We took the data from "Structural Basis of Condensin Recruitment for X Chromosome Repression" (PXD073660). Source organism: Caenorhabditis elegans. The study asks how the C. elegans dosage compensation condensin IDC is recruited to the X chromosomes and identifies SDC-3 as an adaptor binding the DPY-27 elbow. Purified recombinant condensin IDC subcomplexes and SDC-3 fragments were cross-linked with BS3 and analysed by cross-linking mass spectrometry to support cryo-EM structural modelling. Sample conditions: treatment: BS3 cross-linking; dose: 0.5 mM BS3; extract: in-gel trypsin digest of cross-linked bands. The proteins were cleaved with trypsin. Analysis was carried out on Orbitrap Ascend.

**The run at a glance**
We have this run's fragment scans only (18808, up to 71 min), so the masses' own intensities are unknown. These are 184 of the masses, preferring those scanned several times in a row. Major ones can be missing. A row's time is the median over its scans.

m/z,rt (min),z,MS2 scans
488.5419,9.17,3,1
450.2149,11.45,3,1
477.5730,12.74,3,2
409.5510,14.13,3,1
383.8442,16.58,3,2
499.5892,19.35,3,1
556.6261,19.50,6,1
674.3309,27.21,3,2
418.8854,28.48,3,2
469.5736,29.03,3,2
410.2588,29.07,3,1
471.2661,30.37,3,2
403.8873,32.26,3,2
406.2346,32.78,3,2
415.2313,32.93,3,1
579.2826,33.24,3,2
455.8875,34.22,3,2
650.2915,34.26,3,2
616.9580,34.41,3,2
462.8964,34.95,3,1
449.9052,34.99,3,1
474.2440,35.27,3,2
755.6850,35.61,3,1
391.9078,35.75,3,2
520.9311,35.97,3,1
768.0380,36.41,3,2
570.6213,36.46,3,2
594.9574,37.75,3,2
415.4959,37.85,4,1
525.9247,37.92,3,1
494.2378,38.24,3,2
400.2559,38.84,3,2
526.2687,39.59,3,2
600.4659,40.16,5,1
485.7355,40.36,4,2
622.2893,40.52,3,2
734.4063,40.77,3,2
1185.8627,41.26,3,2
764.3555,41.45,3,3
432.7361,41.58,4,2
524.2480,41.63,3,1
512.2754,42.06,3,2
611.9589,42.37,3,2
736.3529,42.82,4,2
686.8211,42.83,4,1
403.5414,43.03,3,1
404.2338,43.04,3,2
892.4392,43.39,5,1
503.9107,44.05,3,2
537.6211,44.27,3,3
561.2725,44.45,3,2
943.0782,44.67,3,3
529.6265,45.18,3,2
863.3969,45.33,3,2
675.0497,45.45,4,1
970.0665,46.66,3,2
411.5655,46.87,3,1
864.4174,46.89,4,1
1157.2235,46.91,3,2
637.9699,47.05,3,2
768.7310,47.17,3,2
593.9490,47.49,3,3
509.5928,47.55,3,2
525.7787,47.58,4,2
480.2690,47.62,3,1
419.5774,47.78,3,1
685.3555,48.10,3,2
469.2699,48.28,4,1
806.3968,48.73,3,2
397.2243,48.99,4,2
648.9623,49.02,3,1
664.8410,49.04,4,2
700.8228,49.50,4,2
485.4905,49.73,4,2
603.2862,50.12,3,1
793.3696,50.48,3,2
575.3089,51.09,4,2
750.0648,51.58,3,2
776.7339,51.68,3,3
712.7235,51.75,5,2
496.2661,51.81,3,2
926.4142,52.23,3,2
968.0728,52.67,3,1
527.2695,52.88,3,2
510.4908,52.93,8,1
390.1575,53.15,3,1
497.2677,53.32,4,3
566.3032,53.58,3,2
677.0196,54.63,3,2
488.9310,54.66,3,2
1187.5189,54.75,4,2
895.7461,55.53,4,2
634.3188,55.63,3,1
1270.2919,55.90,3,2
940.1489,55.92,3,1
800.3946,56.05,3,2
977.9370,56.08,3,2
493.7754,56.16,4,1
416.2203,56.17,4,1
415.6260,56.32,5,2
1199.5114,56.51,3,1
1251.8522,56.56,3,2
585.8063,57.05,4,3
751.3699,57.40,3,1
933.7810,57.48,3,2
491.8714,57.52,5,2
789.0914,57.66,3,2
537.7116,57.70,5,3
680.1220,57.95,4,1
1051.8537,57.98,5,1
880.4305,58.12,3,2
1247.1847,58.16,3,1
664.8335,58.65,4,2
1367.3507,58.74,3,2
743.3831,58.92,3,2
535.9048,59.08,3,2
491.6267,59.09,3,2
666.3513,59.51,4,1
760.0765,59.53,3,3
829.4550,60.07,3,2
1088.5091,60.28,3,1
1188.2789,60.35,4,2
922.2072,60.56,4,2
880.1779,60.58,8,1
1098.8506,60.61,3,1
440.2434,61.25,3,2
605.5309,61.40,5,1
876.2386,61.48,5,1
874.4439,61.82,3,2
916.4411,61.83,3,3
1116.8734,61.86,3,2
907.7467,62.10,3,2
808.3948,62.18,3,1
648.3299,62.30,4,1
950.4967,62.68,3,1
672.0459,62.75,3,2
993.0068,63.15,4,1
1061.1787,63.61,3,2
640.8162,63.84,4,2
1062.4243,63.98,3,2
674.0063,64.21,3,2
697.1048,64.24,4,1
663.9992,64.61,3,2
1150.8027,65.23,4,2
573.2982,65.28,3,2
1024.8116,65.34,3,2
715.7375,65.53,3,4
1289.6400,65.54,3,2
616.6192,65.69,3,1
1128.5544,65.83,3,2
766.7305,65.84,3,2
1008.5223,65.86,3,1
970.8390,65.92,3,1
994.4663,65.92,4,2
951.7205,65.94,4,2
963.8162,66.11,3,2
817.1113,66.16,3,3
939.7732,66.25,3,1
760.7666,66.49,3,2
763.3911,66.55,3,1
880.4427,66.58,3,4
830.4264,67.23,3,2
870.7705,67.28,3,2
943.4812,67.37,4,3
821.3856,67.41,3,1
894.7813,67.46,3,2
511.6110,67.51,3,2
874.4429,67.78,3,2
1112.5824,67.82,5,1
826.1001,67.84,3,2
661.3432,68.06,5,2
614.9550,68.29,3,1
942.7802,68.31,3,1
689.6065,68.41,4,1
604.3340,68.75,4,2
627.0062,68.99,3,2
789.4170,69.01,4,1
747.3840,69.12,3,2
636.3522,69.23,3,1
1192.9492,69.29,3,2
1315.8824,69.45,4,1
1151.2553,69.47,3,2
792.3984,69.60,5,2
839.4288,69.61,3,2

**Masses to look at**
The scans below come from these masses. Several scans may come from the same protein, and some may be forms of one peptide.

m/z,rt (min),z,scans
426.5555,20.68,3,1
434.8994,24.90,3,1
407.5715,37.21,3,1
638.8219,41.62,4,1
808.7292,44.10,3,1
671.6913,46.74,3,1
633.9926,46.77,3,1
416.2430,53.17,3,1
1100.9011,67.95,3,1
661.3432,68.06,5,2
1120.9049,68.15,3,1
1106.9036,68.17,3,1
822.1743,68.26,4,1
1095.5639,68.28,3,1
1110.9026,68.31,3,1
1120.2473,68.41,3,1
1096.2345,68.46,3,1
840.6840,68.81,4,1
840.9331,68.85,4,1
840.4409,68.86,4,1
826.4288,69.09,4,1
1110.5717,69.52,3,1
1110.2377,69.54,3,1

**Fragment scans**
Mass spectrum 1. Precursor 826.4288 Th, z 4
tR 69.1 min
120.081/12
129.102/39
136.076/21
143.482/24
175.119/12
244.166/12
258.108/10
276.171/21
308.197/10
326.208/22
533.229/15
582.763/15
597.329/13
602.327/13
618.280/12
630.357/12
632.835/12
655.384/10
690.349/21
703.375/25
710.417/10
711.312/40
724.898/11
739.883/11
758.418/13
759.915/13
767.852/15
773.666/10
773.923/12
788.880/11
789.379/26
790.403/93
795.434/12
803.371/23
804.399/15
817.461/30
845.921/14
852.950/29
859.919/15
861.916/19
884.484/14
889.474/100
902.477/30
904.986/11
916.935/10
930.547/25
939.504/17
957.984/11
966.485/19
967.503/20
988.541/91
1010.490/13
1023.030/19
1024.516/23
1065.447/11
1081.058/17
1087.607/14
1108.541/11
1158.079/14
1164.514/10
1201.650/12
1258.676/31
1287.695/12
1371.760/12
Best hit: M(+15.99)KPGC(+57.02)EQFAVAADIALGGVLGNVVVSTQDIAR
Match probability: 98%
Source protein: Mitotic chromosome and X-chromosome-associated protein mix-1 (mix-1, Q09591)
Fragment annotation: {"y1": 175.119, "y5": 602.327, "y6": 703.375, "y7": 790.403, "y8": 889.474, "y9": 988.541, "y10": 1087.607, "y11": 1201.650, "y12": 1258.676, "y13": 1371.760, "b9": 1065.447, "b9(2+)": 533.229, "b10": 1164.514, "b10(2+)": 582.763, "b11(2+)": 618.280, "b13(2+)": 711.312, "b14(2+)": 767.852, "b15(2+)": 803.371, "b16(2+)": 859.919, "b18(2+)": 916.935, "b22(2+)": 1108.541, "b23(2+)": 1158.079, "internal EQ": 258.108, "imm F": 120.081}

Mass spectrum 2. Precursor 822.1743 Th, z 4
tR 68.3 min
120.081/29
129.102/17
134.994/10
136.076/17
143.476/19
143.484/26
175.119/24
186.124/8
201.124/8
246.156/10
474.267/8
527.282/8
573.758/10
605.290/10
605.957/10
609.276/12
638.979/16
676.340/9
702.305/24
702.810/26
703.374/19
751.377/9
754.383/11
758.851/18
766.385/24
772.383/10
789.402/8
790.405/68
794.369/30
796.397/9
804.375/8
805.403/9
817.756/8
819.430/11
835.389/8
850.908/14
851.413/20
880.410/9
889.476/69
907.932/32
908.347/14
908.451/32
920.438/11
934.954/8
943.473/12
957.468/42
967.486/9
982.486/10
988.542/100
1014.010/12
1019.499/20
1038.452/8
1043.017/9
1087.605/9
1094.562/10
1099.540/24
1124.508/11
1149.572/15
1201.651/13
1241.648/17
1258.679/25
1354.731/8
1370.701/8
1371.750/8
Best hit: M(+15.99)KPGC(+57.02)EQ(-17.03)FAVAADIALGGVLGNVVVSTQDIAR
Match probability: 25%
Could also be: MKP(+15.99)GC(+57.02)EQ(-17.03)FAVAADIALGGVLGNVVVSTQDIAR (5%)
The fragments leave the site open.
Source protein: Mitotic chromosome and X-chromosome-associated protein mix-1 (mix-1, Q09591), if the peptide is right
Fragment annotation (top candidate): {"y1": 175.119, "y2": 246.156, "y4": 474.267, "y6": 703.374, "y7": 790.405, "y8": 889.476, "y9": 988.542, "y10": 1087.605, "y11": 1201.651, "y12": 1258.679, "y13": 1371.750, "b13(2+)": 702.810, "b16(2+)": 851.413, "b21(2+)": 1043.017, "b23(2+)": 1149.572, "y7-H2O": 772.383, "y12-NH3": 1241.648, "y13-NH3": 1354.731, "imm F": 120.081}

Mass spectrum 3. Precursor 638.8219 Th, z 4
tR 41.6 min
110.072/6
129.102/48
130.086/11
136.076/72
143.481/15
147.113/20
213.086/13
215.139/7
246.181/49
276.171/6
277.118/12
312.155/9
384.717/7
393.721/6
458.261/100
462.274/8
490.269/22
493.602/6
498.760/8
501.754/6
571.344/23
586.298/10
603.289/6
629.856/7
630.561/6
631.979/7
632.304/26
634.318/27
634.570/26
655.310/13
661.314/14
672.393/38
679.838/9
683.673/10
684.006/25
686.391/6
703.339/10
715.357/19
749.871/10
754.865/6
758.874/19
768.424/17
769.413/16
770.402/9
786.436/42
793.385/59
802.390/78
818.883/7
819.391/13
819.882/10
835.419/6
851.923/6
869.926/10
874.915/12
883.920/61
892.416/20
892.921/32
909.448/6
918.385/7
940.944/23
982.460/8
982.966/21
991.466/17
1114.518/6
Best hit: KTM(+15.99)IPVSENARN(+0.98)ASSYNTLPDVK
Match probability: 60%
Could also be: KTM(+15.99)IPVSEN(+0.98)ARNASSYNTLPDVK (35%)
The fragments leave the site open.
Source protein: Mitotic chromosome and X-chromosome-associated protein mix-1 (mix-1, Q09591)
Fragment annotation (top candidate): {"y1": 147.113, "y2": 246.181, "y4": 458.261, "y5": 571.344, "y6": 672.393, "y7": 786.436, "y7(2+)": 393.721, "y12(2+)": 655.310, "b4": 490.269, "b6": 686.391, "b12(2+)": 679.838, "b13(2+)": 715.357, "b14(2+)": 758.874, "b15(2+)": 802.390, "b16(2+)": 883.920, "b17(2+)": 940.944, "b18(2+)": 991.466, "b18(3+)": 661.314, "y1-H2O": 129.102, "y1-NH3": 130.086, "y7-H2O": 768.424, "y7-NH3": 769.413, "y7-H2O(2+)": 384.717, "b14-H2O(2+)": 749.871, "b15-H2O(2+)": 793.385, "b16-H2O(2+)": 874.915, "b18-H2O(2+)": 982.460, "a4": 462.274, "p-H2O(4+)": 634.318, "p-NH3(4+)": 634.570, "internal PD": 213.086, "internal TL": 215.139, "internal PDV": 312.155, "imm Y": 136.076}

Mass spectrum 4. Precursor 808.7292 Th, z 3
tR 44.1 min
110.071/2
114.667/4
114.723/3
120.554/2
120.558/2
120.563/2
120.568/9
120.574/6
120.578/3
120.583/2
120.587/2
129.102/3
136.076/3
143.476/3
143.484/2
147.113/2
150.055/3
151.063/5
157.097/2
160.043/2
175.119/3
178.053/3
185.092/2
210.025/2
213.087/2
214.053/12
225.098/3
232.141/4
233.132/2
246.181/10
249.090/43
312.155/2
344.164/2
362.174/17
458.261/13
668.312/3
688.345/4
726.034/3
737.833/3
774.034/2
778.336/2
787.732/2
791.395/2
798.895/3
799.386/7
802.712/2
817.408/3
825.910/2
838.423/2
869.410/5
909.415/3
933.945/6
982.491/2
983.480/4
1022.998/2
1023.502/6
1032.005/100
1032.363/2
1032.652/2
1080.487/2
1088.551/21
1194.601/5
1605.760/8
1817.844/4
Best hit: TM(+15.99)IPVSENARN(+0.98)ASSYNTLPDVK
Match probability: 60%
Could also be: TM(+15.99)IPVSEN(+0.98)ARNASSYNTLPDVK (25%)
The fragments leave the site open.
Source protein: Mitotic chromosome and X-chromosome-associated protein mix-1 (mix-1, Q09591)
Fragment annotation (top candidate): {"y1": 147.113, "y2": 246.181, "y4": 458.261, "y11": 1194.601, "y15(2+)": 825.910, "y17(2+)": 933.945, "y18(2+)": 983.480, "y19(2+)": 1032.005, "y20(2+)": 1088.551, "y20(3+)": 726.034, "b2": 249.090, "b3": 362.174, "y1-H2O": 129.102, "y19-H2O(2+)": 1022.998, "b2-CH4SO": 185.092, "b3-H2O": 344.164, "internal PD": 213.087, "internal PDV": 312.155, "imm Y": 136.076, "y19-H2O(2+)+i": 1023.502}

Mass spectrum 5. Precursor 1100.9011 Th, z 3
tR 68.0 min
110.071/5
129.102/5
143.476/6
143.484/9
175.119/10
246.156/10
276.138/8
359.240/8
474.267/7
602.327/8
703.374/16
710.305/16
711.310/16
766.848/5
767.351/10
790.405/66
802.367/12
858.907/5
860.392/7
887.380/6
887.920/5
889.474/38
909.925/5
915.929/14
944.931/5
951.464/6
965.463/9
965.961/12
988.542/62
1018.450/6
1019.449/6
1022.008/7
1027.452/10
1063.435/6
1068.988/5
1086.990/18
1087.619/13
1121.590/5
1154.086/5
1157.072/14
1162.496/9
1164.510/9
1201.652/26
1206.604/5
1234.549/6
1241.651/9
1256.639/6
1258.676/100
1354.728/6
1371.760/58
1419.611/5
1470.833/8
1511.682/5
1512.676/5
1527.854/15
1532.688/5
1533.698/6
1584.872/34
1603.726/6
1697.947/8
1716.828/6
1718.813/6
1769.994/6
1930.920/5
Best hit: MKPGC(+57.02)E(+14.02)QFAVAADIALGGVLGNVVVSTQDIAR
Match probability: 50%
Could also be: MK(+14.02)PGC(+57.02)EQFAVAADIALGGVLGNVVVSTQDIAR (25%); MKPGC(+57.02)EQFAVAAD(+14.02)IALGGVLGNVVVSTQDIAR (5%)
The fragments leave the site open.
Source protein: Mitotic chromosome and X-chromosome-associated protein mix-1 (mix-1, Q09591)
Fragment annotation (top candidate): {"y1": 175.119, "y2": 246.156, "y3": 359.240, "y4": 474.267, "y5": 602.327, "y6": 703.374, "y7": 790.405, "y8": 889.474, "y9": 988.542, "y10": 1087.619, "y11": 1201.652, "y12": 1258.676, "y13": 1371.760, "y14": 1470.833, "y15": 1527.854, "y16": 1584.872, "y17": 1697.947, "y12-NH3": 1241.651, "y13-NH3": 1354.728}

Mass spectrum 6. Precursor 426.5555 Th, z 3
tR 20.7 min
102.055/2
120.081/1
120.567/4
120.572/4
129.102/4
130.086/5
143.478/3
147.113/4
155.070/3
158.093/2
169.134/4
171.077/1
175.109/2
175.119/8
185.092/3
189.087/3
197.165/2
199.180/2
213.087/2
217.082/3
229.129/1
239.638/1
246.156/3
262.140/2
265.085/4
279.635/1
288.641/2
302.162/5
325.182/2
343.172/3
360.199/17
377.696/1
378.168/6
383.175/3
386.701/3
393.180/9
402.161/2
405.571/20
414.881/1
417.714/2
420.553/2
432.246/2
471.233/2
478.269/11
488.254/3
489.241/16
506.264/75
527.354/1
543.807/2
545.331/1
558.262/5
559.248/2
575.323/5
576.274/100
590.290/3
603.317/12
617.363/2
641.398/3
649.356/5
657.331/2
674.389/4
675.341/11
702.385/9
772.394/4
Best hit: KTM(+31.99)IPVSENAR
Match probability: 75%
Source protein: Mitotic chromosome and X-chromosome-associated protein mix-1 (mix-1, Q09591), if the peptide is right
Fragment annotation: {"y1": 175.119, "y2": 246.156, "y3": 360.199, "y4": 489.241, "y5": 576.274, "y5(2+)": 288.641, "y6": 675.341, "y7": 772.394, "y7(2+)": 386.701, "b3": 393.180, "b4": 506.264, "b5": 603.317, "b5(2+)": 302.162, "b6": 702.385, "y1-NH3": 158.093, "y2-NH3": 229.129, "y3-NH3": 343.172, "y4-H2O": 471.233, "y5-H2O": 558.262, "y5-NH3": 559.248, "y5-H2O(2+)": 279.635, "y6-H2O": 657.331, "y7-H2O(2+)": 377.696, "b4-H2O": 488.254, "a4": 478.269, "a5": 575.323, "a6": 674.389, "p-H2O(3+)": 420.553, "internal SE-CO": 189.087, "internal SE": 217.082, "internal TM(+31.99)": 265.085, "internal TM(+31.99)I": 378.168, "internal SENA": 402.161, "imm E": 102.055}

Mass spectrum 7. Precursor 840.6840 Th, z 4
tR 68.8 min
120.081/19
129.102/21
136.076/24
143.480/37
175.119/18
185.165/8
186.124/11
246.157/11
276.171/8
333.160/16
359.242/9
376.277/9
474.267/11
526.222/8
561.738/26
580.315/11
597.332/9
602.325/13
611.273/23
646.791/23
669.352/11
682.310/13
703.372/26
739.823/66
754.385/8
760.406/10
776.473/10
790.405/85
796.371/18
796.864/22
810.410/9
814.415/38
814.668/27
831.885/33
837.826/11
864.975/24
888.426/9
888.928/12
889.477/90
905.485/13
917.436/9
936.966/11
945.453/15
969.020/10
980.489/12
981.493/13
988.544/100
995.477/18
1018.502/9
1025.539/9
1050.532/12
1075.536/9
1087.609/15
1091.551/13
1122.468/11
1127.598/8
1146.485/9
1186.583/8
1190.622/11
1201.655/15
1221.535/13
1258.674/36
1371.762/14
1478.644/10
Compared with scan 1, the neutral mass is about 57.02 Da heavier. The peaks in common include that scan's y6, y7, y8, y9, y10, y11, y12 and y13. Shifted by that mass, divided by the ion's charge: scan 1's b9 to 1122.468, b9(2+) to 561.738, b10 to 1221.535, b10(2+) to 611.273, b11(2+) to 646.791.
Best hit: M(+15.99)K(+57.02)PGC(+57.02)EQFAVAADIALGGVLGNVVVSTQDIAR
Match probability: 70%
Source protein: Mitotic chromosome and X-chromosome-associated protein mix-1 (mix-1, Q09591), if the peptide is right
Fragment annotation: {"y1": 175.119, "y2": 246.157, "y3": 359.242, "y4": 474.267, "y5": 602.325, "y6": 703.372, "y7": 790.405, "y8": 889.477, "y9": 988.544, "y10": 1087.609, "y11": 1201.655, "y12": 1258.674, "y13": 1371.762, "b2": 333.160, "b8(2+)": 526.222, "b9": 1122.468, "b9(2+)": 561.738, "b10": 1221.535, "b10(2+)": 611.273, "b11(2+)": 646.791, "b12(2+)": 682.310, "b13": 1478.644, "b13(2+)": 739.823, "b14(2+)": 796.371, "b15(2+)": 831.885, "b16(2+)": 888.426, "b18(2+)": 945.453, "b23(2+)": 1186.583, "imm F": 120.081, "b16(2+)+i": 888.928}

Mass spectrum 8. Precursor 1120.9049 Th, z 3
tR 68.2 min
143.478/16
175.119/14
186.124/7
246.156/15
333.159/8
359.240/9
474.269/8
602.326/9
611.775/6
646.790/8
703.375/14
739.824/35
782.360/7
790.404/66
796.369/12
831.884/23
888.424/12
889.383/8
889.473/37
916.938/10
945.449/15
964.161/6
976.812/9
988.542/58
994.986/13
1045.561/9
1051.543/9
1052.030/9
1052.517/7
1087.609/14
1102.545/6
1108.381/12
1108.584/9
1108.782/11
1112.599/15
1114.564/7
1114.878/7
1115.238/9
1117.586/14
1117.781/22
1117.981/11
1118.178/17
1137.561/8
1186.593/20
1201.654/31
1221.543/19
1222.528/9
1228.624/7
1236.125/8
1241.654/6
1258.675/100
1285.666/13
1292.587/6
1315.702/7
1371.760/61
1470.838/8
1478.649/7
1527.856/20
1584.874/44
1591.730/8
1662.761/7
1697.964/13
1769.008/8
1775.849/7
Against scan 1, the neutral mass is about 58.01 Da heavier. The peaks in common include scan 1's y6, y7, y8, y9, y10, y11, y12 and y13. Shifted by that mass, divided by the ion's charge: that scan's b10 to 1222.528, b10(2+) to 611.775, b22(2+) to 1137.561.
Best hit: M(+15.99)K(+58.01)PGC(+57.02)EQFAVAADIALGGVLGNVVVSTQDIAR
Match probability: 50%
Could also be: MK(+58.01)P(+15.99)GC(+57.02)EQFAVAADIALGGVLGNVVVSTQDIAR (15%)
The fragments leave the site open.
Source protein: Mitotic chromosome and X-chromosome-associated protein mix-1 (mix-1, Q09591), if the peptide is right
Fragment annotation (top candidate): {"y1": 175.119, "y2": 246.156, "y3": 359.240, "y4": 474.269, "y5": 602.326, "y6": 703.375, "y7": 790.404, "y8": 889.473, "y9": 988.542, "y10": 1087.609, "y11": 1201.654, "y12": 1258.675, "y13": 1371.760, "y14": 1470.838, "y15": 1527.856, "y16": 1584.874, "y17": 1697.964, "y18": 1769.008, "b10": 1222.528, "b10(2+)": 611.775, "b20(2+)": 1052.030, "b22(2+)": 1137.561, "y12-NH3": 1241.654, "p-NH3(3+)": 1115.238}

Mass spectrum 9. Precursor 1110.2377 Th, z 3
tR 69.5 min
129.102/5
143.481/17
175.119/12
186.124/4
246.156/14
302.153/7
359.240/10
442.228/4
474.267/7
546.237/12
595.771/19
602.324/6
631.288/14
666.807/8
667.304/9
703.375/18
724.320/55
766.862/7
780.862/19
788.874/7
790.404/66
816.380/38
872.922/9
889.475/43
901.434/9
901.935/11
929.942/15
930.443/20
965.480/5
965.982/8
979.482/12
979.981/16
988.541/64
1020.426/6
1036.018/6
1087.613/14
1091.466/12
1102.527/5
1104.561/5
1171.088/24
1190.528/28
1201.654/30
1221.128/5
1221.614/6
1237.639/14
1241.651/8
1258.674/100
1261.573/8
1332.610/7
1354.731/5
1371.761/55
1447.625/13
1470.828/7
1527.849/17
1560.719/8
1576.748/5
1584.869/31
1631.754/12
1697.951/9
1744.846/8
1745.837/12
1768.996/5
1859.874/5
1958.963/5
Best hit: no confident match

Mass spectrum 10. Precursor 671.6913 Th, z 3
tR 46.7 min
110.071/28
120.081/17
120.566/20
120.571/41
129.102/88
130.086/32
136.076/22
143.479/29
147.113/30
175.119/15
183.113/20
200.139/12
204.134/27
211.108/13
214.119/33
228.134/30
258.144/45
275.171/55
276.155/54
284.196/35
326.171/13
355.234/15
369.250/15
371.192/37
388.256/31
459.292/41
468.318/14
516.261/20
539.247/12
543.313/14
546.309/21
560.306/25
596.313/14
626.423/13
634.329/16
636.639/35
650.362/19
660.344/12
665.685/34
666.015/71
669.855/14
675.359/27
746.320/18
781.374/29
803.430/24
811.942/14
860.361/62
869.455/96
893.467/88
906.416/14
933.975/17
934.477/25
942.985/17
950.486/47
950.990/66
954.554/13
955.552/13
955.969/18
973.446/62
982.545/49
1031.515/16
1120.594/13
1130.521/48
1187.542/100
Best hit: LNYQRPPLHIDKFDEK
Match probability: 99%
Source protein: Mitotic chromosome and X-chromosome-associated protein mix-1 (mix-1, Q09591)
Fragment annotation: {"y1": 147.113, "y2": 276.155, "y6": 781.374, "y8": 1031.515, "y8(2+)": 516.261, "y11(2+)": 669.855, "y14(2+)": 893.467, "y15(2+)": 950.486, "b2": 228.134, "b5": 675.359, "b7": 869.455, "b8": 982.545, "b9(2+)": 560.306, "b13(2+)": 811.942, "b15(2+)": 933.975, "y1-H2O": 129.102, "y1-NH3": 130.086, "y2-H2O": 258.144, "b2-NH3": 211.108, "b13-NH3(2+)": 803.430, "a2": 200.139, "a8": 954.554, "p-H2O(3+)": 665.685, "p-NH3(3+)": 666.015, "imm H": 110.071, "imm F": 120.081, "imm Y": 136.076, "b15(2+)+i": 934.477, "y15(2+)+i": 950.990, "a8+i": 955.552}

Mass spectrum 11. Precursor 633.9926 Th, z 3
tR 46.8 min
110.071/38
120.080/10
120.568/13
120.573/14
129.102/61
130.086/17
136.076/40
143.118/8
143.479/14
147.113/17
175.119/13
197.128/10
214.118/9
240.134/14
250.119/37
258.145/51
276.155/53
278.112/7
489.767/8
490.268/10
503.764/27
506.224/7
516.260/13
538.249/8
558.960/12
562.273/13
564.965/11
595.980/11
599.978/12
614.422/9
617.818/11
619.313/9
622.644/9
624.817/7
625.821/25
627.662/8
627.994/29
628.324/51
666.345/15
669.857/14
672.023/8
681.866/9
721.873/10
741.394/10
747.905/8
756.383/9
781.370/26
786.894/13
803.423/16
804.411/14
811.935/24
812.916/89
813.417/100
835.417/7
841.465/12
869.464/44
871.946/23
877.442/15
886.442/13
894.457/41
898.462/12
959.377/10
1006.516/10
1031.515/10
Against scan 10, the neutral mass is about 113.10 Da lighter. Recurring here: scan 10's y1, y2, y6, y8, y8(2+) and y11(2+). Shifted by that mass, divided by the ion's charge: that scan's b5 to 562.273 (b4 here), b8 to 869.464 (b7 here), b9(2+) to 503.764 (b8(2+) here), b15(2+) to 877.442 (b14(2+) here).
Best hit: NYQRPPLHIDKFDEK
Match probability: 99%
Source protein: Mitotic chromosome and X-chromosome-associated protein mix-1 (mix-1, Q09591)
Fragment annotation: {"y1": 147.113, "y2": 276.155, "y4": 538.249, "y5": 666.345, "y6": 781.370, "y7": 894.457, "y8": 1031.515, "y8(2+)": 516.260, "y11(2+)": 669.857, "y12(2+)": 747.905, "y13(2+)": 811.935, "y14(3+)": 595.980, "b2": 278.112, "b4": 562.273, "b6": 756.383, "b7": 869.464, "b8": 1006.516, "b8(2+)": 503.764, "b10(2+)": 617.818, "b11(2+)": 681.866, "b13(2+)": 812.916, "b14(2+)": 877.442, "y1-H2O": 129.102, "y1-NH3": 130.086, "y2-H2O": 258.145, "y13-NH3(2+)": 803.423, "a2": 250.119, "a7": 841.465, "p-H2O(3+)": 627.994, "p-NH3(3+)": 628.324, "internal DKFD": 506.224, "imm H": 110.071, "imm F": 120.080, "imm Y": 136.076, "b13(2+)+i": 813.417}

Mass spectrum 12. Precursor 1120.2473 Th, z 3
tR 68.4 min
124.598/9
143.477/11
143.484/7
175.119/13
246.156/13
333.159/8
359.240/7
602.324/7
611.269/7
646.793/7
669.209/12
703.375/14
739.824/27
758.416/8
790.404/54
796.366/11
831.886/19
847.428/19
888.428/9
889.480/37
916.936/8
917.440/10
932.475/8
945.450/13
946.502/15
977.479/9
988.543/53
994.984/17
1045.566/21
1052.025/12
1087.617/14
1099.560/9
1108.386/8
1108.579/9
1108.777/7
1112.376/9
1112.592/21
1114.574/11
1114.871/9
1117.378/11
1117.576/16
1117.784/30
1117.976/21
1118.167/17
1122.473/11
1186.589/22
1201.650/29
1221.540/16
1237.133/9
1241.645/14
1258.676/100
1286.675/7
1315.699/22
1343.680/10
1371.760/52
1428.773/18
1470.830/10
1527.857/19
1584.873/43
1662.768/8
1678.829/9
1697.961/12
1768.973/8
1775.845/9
Against scan 1, this peptide measures about 56.03 Da heavier. Recurring here: scan 1's y6, y7, y8, y9, y10, y11, y12 and y13.
Best hit: (+28.03)-M(+15.99)K(+28.03)PGC(+57.02)EQFAVAADIALGGVLGNVVVSTQDIAR
Match probability: 85%
Source protein: Mitotic chromosome and X-chromosome-associated protein mix-1 (mix-1, Q09591)
Fragment annotation: {"y1": 175.119, "y2": 246.156, "y3": 359.240, "y5": 602.324, "y6": 703.375, "y7": 790.404, "y8": 889.480, "y9": 988.543, "y10": 1087.617, "y11": 1201.650, "y12": 1258.676, "y13": 1371.760, "y14": 1470.830, "y15": 1527.857, "y16": 1584.873, "y17": 1697.961, "y12-NH3": 1241.645, "p-NH3(3+)": 1114.574}

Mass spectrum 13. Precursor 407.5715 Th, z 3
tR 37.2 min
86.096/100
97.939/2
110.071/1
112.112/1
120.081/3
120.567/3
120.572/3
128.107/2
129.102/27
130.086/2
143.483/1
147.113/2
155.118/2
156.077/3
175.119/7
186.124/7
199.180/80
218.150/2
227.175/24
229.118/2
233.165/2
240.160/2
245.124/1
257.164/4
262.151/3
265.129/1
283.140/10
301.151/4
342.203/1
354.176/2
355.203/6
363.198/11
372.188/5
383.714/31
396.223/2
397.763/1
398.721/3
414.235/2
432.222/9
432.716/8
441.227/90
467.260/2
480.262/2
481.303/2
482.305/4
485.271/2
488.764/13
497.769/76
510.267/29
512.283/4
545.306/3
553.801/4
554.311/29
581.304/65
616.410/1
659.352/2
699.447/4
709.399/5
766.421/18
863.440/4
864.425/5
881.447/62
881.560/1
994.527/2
Best hit: ILIDGKAFTSR
Match probability: 99%
Source protein: Mitotic chromosome and X-chromosome-associated protein mix-1 (mix-1, Q09591)
Fragment annotation: {"y1": 175.119, "y2": 262.151, "y3": 363.198, "y4": 510.267, "y5": 581.304, "y6": 709.399, "y6(2+)": 355.203, "y7": 766.421, "y7(2+)": 383.714, "y8": 881.447, "y8(2+)": 441.227, "y9": 994.527, "y9(2+)": 497.769, "y10(2+)": 554.311, "b2": 227.175, "y2-NH3": 245.124, "y8-H2O": 863.440, "y8-NH3": 864.425, "y8-H2O(2+)": 432.222, "y8-NH3(2+)": 432.716, "y9-H2O(2+)": 488.764, "y10-H2O(2+)": 545.306, "a2": 199.180, "internal GK": 186.124, "internal ID": 229.118, "internal DGK": 301.151, "internal LID": 342.203, "internal DGKA": 372.188, "internal IDGK": 414.235, "imm L/I": 86.096, "imm F": 120.081}

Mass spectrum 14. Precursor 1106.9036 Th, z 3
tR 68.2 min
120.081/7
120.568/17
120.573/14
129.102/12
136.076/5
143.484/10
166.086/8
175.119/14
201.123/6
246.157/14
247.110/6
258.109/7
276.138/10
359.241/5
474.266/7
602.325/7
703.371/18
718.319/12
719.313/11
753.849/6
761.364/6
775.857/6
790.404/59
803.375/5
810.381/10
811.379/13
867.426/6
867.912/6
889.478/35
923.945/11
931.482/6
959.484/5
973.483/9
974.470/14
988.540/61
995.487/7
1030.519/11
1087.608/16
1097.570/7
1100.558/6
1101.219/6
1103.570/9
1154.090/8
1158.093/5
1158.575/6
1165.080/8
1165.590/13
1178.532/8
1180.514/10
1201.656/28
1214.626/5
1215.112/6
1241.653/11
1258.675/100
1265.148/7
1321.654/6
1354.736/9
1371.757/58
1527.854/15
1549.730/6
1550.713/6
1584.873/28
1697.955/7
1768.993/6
Relative to scan 1, this peptide measures about 16.00 Da heavier. The peaks in common include scan 1's y6, y7, y8, y9, y10, y11, y12 and y13. Moved by the same mass, divided by the ion's charge: scan 1's b10 to 1180.514, b13(2+) to 719.313, b14(2+) to 775.857, b15(2+) to 811.379, b16(2+) to 867.912.
Best hit: M(+15.99)KP(+15.99)GC(+57.02)EQFAVAADIALGGVLGNVVVSTQDIAR
Match probability: 65%
Source protein: Mitotic chromosome and X-chromosome-associated protein mix-1 (mix-1, Q09591), if the peptide is right
Fragment annotation: {"y1": 175.119, "y2": 246.157, "y3": 359.241, "y4": 474.266, "y5": 602.325, "y6": 703.371, "y7": 790.404, "y8": 889.478, "y9": 988.540, "y10": 1087.608, "y11": 1201.656, "y12": 1258.675, "y13": 1371.757, "y15": 1527.854, "y16": 1584.873, "y17": 1697.955, "y18": 1768.993, "b2": 276.138, "b10": 1180.514, "b13(2+)": 719.313, "b14": 1550.713, "b14(2+)": 775.857, "b15(2+)": 811.379, "b16(2+)": 867.912, "b19(2+)": 974.470, "b25(2+)": 1265.148, "y12-NH3": 1241.653, "y13-NH3": 1354.736, "p-NH3(3+)": 1101.219, "internal EQ": 258.109, "imm F": 120.081}

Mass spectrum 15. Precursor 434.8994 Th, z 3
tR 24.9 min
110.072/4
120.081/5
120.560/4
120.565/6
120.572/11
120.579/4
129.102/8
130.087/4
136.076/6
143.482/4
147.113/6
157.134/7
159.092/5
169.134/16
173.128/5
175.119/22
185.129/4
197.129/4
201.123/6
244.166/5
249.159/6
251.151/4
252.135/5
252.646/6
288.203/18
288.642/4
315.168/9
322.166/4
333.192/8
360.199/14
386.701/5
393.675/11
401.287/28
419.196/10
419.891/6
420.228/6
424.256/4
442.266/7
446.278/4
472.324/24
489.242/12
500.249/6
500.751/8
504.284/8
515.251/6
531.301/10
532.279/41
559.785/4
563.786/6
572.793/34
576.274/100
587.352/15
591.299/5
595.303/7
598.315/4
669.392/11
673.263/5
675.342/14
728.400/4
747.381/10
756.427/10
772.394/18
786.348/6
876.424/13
Best hit: KTM(+57.02)IPVSENAR
Match probability: 45%
Could also be: K(+57.02)TMIPVSENAR (20%)
The fragments leave the site open.
Source protein: Mitotic chromosome and X-chromosome-associated protein mix-1 (mix-1, Q09591), if the peptide is right
Fragment annotation (top candidate): {"y1": 175.119, "y3": 360.199, "y4": 489.242, "y5": 576.274, "y5(2+)": 288.642, "y6": 675.342, "y7": 772.394, "y7(2+)": 386.701, "b4": 531.301}

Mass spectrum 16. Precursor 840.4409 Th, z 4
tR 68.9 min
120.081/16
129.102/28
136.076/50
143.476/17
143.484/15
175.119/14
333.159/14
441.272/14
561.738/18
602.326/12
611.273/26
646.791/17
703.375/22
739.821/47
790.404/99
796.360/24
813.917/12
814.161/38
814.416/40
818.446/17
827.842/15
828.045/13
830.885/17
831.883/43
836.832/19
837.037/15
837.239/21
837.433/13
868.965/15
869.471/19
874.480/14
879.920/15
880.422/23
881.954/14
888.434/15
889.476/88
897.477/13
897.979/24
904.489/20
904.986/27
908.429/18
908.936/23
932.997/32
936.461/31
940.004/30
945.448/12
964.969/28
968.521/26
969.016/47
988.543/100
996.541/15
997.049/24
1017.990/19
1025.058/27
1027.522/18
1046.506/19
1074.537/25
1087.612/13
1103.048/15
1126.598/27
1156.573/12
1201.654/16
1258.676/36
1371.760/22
Best hit: (+28.03)-M(+15.99)K(+28.03)PGC(+57.02)EQFAVAADIALGGVLGNVVVSTQDIAR
Match probability: 35%
Source protein: Mitotic chromosome and X-chromosome-associated protein mix-1 (mix-1, Q09591), if the peptide is right
Fragment annotation: {"y1": 175.119, "y5": 602.326, "y6": 703.375, "y7": 790.404, "y8": 889.476, "y9": 988.543, "y10": 1087.612, "y11": 1201.654, "y12": 1258.676, "y13": 1371.760, "b18-NH3(2+)": 936.461, "imm F": 120.081}

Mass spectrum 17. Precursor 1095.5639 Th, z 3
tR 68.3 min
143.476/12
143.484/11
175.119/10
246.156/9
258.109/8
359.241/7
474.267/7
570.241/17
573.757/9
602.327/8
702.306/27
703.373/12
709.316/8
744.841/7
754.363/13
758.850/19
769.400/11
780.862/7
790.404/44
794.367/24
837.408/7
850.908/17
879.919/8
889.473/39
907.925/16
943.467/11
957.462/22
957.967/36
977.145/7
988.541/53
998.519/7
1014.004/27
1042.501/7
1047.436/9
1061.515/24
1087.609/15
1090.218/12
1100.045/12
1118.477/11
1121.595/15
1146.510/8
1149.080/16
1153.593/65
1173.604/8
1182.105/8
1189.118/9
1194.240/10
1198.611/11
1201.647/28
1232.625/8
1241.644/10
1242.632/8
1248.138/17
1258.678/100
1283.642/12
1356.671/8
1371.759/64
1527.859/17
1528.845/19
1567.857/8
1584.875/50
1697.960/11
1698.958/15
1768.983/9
Relative to scan 1, the neutral mass is about 18.02 Da lighter. The peaks in common include scan 1's y6, y7, y8, y9, y10, y11, y12 and y13. Moved by the same mass, divided by the ion's charge: that scan's b9 to 1047.436, b10 to 1146.510, b10(2+) to 573.757, b13(2+) to 702.306, b14(2+) to 758.850.
Best hit: M(+15.99)KPGC(+57.02)E(-18.01)QFAVAADIALGGVLGNVVVSTQDIAR
Match probability: 65%
Could also be: MKP(+15.99)GC(+57.02)E(-18.01)QFAVAADIALGGVLGNVVVSTQDIAR (15%)
The fragments leave the site open.
Source protein: Mitotic chromosome and X-chromosome-associated protein mix-1 (mix-1, Q09591), if the peptide is right
Fragment annotation (top candidate): {"y1": 175.119, "y2": 246.156, "y3": 359.241, "y4": 474.267, "y5": 602.327, "y6": 703.373, "y7": 790.404, "y8": 889.473, "y9": 988.541, "y10": 1087.609, "y11": 1201.647, "y12": 1258.678, "y13": 1371.759, "y15": 1527.859, "y16": 1584.875, "y17": 1697.960, "y18": 1768.983, "b9": 1047.436, "b10": 1146.510, "b10(2+)": 573.757, "b13(2+)": 702.306, "b14(2+)": 758.850, "b15(2+)": 794.367, "b16(2+)": 850.908, "b18(2+)": 907.925, "b19(2+)": 957.462, "b20(2+)": 1014.004, "b23(2+)": 1149.080, "b24(2+)": 1198.611, "b25(2+)": 1248.138, "y12-NH3": 1241.644, "y16-NH3": 1567.857, "internal AAD": 258.109, "b19(2+)+i": 957.967, "y17+i": 1698.958}

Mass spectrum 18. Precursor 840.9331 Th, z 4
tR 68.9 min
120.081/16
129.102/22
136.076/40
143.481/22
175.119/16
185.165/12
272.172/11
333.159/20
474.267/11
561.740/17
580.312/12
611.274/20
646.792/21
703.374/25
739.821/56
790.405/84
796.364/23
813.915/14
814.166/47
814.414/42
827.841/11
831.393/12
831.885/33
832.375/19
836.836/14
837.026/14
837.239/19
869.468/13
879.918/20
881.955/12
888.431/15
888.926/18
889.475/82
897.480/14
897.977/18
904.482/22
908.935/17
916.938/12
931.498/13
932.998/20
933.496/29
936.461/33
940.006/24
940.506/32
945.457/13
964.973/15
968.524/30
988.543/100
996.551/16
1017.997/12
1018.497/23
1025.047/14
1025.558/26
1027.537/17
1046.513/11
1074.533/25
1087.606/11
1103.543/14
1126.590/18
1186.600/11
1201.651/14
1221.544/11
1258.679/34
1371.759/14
Best hit: M(+15.99)K(+58.01)PGC(+57.02)EQFAVAADIALGGVLGNVVVSTQDIAR
Match probability: 25%
Could also be: MK(+58.01)P(+15.99)GC(+57.02)EQFAVAADIALGGVLGNVVVSTQDIAR (5%)
The fragments leave the site open.
Source protein: Mitotic chromosome and X-chromosome-associated protein mix-1 (mix-1, Q09591), if the peptide is right
Fragment annotation (top candidate): {"y1": 175.119, "y4": 474.267, "y6": 703.374, "y7": 790.405, "y8": 889.475, "y9": 988.543, "y10": 1087.606, "y11": 1201.651, "y12": 1258.679, "y13": 1371.759, "b15(2+)": 832.375, "b16(2+)": 888.926, "b16-H2O(2+)": 879.918, "imm F": 120.081}

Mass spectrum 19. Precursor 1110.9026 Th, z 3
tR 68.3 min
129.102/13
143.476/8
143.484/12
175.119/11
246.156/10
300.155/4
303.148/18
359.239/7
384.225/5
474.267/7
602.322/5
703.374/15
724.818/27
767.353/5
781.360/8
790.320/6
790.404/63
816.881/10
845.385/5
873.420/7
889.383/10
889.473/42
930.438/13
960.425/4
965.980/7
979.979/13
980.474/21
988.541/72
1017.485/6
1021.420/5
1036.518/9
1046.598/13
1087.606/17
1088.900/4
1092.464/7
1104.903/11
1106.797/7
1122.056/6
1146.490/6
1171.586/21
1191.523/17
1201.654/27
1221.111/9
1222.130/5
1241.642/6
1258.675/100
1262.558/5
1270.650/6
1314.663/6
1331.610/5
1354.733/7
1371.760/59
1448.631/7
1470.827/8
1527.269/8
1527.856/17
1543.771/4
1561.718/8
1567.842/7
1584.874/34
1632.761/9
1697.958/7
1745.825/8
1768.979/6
Against scan 1, the neutral mass is about 28.00 Da heavier. The peaks in common include that scan's y6, y7, y8, y9, y10, y11, y12 and y13.
Best hit: M(+15.99)K(+27.99)PGC(+57.02)EQFAVAADIALGGVLGNVVVSTQDIAR
Match probability: 85%
Source protein: Mitotic chromosome and X-chromosome-associated protein mix-1 (mix-1, Q09591)
Fragment annotation: {"y1": 175.119, "y2": 246.156, "y3": 359.239, "y4": 474.267, "y5": 602.322, "y6": 703.374, "y7": 790.404, "y8": 889.473, "y9": 988.541, "y10": 1087.606, "y11": 1201.654, "y12": 1258.675, "y13": 1371.760, "y14": 1470.827, "y15": 1527.856, "y16": 1584.874, "y17": 1697.958, "y18": 1768.979, "b19(2+)": 980.474, "b26(2+)": 1314.663, "y12-NH3": 1241.642, "y13-NH3": 1354.733, "y16-NH3": 1567.842, "p-H2O(3+)": 1104.903, "internal ADI": 300.155, "internal VLGN": 384.225}

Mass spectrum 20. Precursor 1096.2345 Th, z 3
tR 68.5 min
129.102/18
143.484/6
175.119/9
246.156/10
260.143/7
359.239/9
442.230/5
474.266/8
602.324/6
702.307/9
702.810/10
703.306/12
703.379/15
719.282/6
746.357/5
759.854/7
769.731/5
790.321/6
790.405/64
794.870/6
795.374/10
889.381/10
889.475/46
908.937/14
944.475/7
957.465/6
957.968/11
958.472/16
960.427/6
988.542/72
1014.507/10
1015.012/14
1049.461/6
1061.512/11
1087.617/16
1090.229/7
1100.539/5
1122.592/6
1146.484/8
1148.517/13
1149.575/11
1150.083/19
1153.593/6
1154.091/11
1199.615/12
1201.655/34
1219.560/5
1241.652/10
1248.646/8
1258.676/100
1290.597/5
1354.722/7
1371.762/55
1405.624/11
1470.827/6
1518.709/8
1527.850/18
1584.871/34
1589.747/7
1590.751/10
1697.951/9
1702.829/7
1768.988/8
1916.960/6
Relative to scan 1, the neutral mass is about 16.00 Da lighter. The peaks in common include that scan's y6, y7, y8, y9, y10, y11, y12 and y13. Shifted by that mass, divided by the ion's charge: that scan's b9 to 1049.461, b10 to 1148.517, b14(2+) to 759.854, b15(2+) to 795.374, b18(2+) to 908.937.
Best hit: MKPGC(+57.02)EQFAVAADIALGGVLGNVVVSTQDIAR
Match probability: 98%
Source protein: Mitotic chromosome and X-chromosome-associated protein mix-1 (mix-1, Q09591)
Fragment annotation: {"y1": 175.119, "y2": 246.156, "y3": 359.239, "y4": 474.266, "y5": 602.324, "y6": 703.379, "y7": 790.405, "y8": 889.475, "y9": 988.542, "y10": 1087.617, "y11": 1201.655, "y12": 1258.676, "y13": 1371.762, "y14": 1470.827, "y15": 1527.850, "y16": 1584.871, "y17": 1697.951, "y18": 1768.988, "b2": 260.143, "b9": 1049.461, "b10": 1148.517, "b11": 1219.560, "b12": 1290.597, "b13": 1405.624, "b14": 1518.709, "b14(2+)": 759.854, "b15": 1589.747, "b15(2+)": 795.374, "b16": 1702.829, "b18(2+)": 908.937, "b19(2+)": 958.472, "b20(2+)": 1015.012, "b22(2+)": 1100.539, "b23(2+)": 1150.083, "b24(2+)": 1199.615, "y12-NH3": 1241.652, "y13-NH3": 1354.722, "p-H2O(3+)": 1090.229, "internal PGC(+57.02)EQF": 719.282, "b15+i": 1590.751}

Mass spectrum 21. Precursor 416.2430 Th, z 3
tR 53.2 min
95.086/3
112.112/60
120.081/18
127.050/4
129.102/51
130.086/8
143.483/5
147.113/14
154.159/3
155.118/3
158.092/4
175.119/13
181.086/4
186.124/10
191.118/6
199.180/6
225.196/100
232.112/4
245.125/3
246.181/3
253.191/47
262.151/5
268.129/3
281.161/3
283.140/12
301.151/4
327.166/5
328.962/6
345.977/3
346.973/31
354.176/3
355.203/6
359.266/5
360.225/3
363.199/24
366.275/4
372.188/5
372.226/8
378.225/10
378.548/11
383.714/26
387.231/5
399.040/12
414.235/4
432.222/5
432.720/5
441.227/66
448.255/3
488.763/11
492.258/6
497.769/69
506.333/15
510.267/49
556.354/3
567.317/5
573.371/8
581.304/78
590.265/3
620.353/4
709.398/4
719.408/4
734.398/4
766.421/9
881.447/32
Compared with scan 13, the neutral mass is about 26.01 Da heavier. The peaks in common include that scan's y5, y6, y6(2+), y7, y7(2+), y8, y8(2+) and y9(2+). Shifted by that mass: that scan's b2 to 253.191.
Best hit: (+26.02)-ILIDGKAFTSR
Match probability: 70%
Source protein: Mitotic chromosome and X-chromosome-associated protein mix-1 (mix-1, Q09591), if the peptide is right
Fragment annotation: {"y1": 175.119, "y2": 262.151, "y3": 363.199, "y4": 510.267, "y5": 581.304, "y6": 709.398, "y6(2+)": 355.203, "y7": 766.421, "y7(2+)": 383.714, "y8": 881.447, "y8(2+)": 441.227, "y9(2+)": 497.769, "b2": 253.191, "b3": 366.275, "y1-NH3": 158.092, "y2-NH3": 245.125, "y4-H2O": 492.258, "y8-H2O(2+)": 432.222, "y9-H2O(2+)": 488.763, "b7-H2O(2+)": 360.225, "a1": 112.112, "a2": 225.196, "internal GK": 186.124, "internal DGK": 301.151, "internal DGKA": 372.188, "internal IDGK": 414.235, "internal KAFT": 448.255, "imm F": 120.081, "y8-H2O(2+)+i": 432.720}

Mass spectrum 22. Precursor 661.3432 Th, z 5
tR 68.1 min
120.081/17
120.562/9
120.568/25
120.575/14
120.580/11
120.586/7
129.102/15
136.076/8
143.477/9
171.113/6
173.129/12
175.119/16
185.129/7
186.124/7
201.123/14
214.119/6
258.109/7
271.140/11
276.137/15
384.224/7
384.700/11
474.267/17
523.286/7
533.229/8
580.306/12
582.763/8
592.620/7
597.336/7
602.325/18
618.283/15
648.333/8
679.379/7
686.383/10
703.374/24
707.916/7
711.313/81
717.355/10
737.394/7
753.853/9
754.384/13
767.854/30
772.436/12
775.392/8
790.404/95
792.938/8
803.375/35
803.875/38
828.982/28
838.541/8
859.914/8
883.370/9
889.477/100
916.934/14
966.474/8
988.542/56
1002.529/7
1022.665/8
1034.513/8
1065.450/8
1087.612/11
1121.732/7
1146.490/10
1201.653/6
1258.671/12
Same neutral mass as scan 1, in a different charge state. The peaks in common include scan 1's y5, y6, y7, y8, y9, y10, y11 and y12.
Best hit: M(+15.99)KPGC(+57.02)EQFAVAADIALGGVLGNVVVSTQDIAR
Match probability: 99%
Source protein: Mitotic chromosome and X-chromosome-associated protein mix-1 (mix-1, Q09591)
Fragment annotation: {"y1": 175.119, "y4": 474.267, "y5": 602.325, "y6": 703.374, "y7": 790.404, "y8": 889.477, "y9": 988.542, "y10": 1087.612, "y11": 1201.653, "y12": 1258.671, "y13(2+)": 686.383, "y16(2+)": 792.938, "b2": 276.137, "b9": 1065.450, "b9(2+)": 533.229, "b10(2+)": 582.763, "b11(2+)": 618.283, "b13(2+)": 711.313, "b14(2+)": 767.854, "b15(2+)": 803.375, "b16(2+)": 859.914, "b18(2+)": 916.934, "b19(2+)": 966.474, "internal AV": 171.113, "internal IA": 185.129, "internal NV-CO": 186.124, "internal NV": 214.119, "internal EQ": 258.109, "internal GNV": 271.140, "internal VLGN": 384.224, "imm F": 120.081, "b15(2+)+i": 803.875}

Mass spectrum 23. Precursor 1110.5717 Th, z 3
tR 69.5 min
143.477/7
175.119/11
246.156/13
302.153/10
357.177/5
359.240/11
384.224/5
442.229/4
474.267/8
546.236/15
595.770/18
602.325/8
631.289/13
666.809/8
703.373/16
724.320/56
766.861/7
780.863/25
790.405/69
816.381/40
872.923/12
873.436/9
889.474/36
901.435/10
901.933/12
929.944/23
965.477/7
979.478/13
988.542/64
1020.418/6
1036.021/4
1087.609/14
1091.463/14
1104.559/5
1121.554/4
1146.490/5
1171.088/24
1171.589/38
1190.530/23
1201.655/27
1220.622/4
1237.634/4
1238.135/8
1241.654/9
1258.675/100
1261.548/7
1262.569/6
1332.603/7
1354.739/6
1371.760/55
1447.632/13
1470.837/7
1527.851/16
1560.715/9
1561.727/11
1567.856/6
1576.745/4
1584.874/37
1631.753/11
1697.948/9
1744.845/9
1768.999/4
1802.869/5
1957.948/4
Relative to scan 20, this peptide measures about 43.01 Da heavier. Recurring here: scan 20's y11, y12, y13, y14, y15, y16, y17 and y18. Moved by the same mass, divided by the ion's charge: that scan's b11 to 1262.569, b14 to 1561.727, b23(2+) to 1171.589.
Best hit: MK(+43.01)PGC(+57.02)EQFAVAADIALGGVLGNVVVSTQDIAR
Match probability: 85%
Source protein: Mitotic chromosome and X-chromosome-associated protein mix-1 (mix-1, Q09591)
Fragment annotation: {"y1": 175.119, "y2": 246.156, "y3": 359.240, "y4": 474.267, "y5": 602.325, "y6": 703.373, "y7": 790.405, "y8": 889.474, "y9": 988.542, "y10": 1087.609, "y11": 1201.655, "y12": 1258.675, "y13": 1371.760, "y14": 1470.837, "y15": 1527.851, "y16": 1584.874, "y17": 1697.948, "y18": 1768.999, "b11": 1262.569, "b14": 1561.727, "b17": 1802.869, "b17(2+)": 901.933, "b23(2+)": 1171.589, "y12-NH3": 1241.654, "y13-NH3": 1354.739, "y16-NH3": 1567.856, "p-H2O(3+)": 1104.559, "internal QDI": 357.177, "internal VLGN": 384.224}

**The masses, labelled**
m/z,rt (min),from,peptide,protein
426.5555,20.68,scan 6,KTM(+31.99)IPVSENAR (uncertain),"mix-1, if the peptide is right"
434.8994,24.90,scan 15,KTM(+57.02)IPVSENAR (only a guess),"mix-1, if the peptide is right"
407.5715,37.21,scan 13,ILIDGKAFTSR,mix-1
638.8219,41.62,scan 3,KTM(+15.99)IPVSENARN(+0.98)ASSYNTLPDVK (site uncertain),mix-1
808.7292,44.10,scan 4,TM(+15.99)IPVSENARN(+0.98)ASSYNTLPDVK (site uncertain),mix-1
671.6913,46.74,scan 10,LNYQRPPLHIDKFDEK,mix-1
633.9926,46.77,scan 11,NYQRPPLHIDKFDEK,mix-1
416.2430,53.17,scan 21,(+26.02)-ILIDGKAFTSR (uncertain),"mix-1, if the peptide is right"
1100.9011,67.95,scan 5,MKPGC(+57.02)E(+14.02)QFAVAADIALGGVLGNVVVSTQDIAR (site uncertain),mix-1
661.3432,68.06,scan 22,M(+15.99)KPGC(+57.02)EQFAVAADIALGGVLGNVVVSTQDIAR,mix-1
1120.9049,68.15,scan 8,M(+15.99)K(+58.01)PGC(+57.02)EQFAVAADIALGGVLGNVVVSTQDIAR (uncertain),"mix-1, if the peptide is right"
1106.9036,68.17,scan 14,M(+15.99)KP(+15.99)GC(+57.02)EQFAVAADIALGGVLGNVVVSTQDIAR (uncertain),"mix-1, if the peptide is right"
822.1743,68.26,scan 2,M(+15.99)KPGC(+57.02)EQ(-17.03)FAVAADIALGGVLGNVVVSTQDIAR (only a guess),"mix-1, if the peptide is right"
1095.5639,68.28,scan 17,M(+15.99)KPGC(+57.02)E(-18.01)QFAVAADIALGGVLGNVVVSTQDIAR (uncertain),"mix-1, if the peptide is right"
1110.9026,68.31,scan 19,M(+15.99)K(+27.99)PGC(+57.02)EQFAVAADIALGGVLGNVVVSTQDIAR,mix-1
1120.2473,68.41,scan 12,(+28.03)-M(+15.99)K(+28.03)PGC(+57.02)EQFAVAADIALGGVLGNVVVSTQDIAR,mix-1
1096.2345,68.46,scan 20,MKPGC(+57.02)EQFAVAADIALGGVLGNVVVSTQDIAR,mix-1
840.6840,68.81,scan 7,M(+15.99)K(+57.02)PGC(+57.02)EQFAVAADIALGGVLGNVVVSTQDIAR (uncertain),"mix-1, if the peptide is right"
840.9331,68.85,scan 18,M(+15.99)K(+58.01)PGC(+57.02)EQFAVAADIALGGVLGNVVVSTQDIAR (only a guess),"mix-1, if the peptide is right"
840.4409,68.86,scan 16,(+28.03)-M(+15.99)K(+28.03)PGC(+57.02)EQFAVAADIALGGVLGNVVVSTQDIAR (only a guess),"mix-1, if the peptide is right"
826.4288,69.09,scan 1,M(+15.99)KPGC(+57.02)EQFAVAADIALGGVLGNVVVSTQDIAR,mix-1
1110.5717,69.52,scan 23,MK(+43.01)PGC(+57.02)EQFAVAADIALGGVLGNVVVSTQDIAR,mix-1
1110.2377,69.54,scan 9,unknown,-

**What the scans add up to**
- Scans 1, 3, 4, 5, 10, 11, 12, 13, 19, 20, 22 and 23: 6 peptides of Mitotic chromosome and X-chromosome-associated protein mix-1 (mix-1, Q09591). These scans cover residues 509-524 and 537-602 of its 1244 residues. Scans 2, 6, 7, 8, 14, 15, 16, 17, 18 and 21 may belong here too.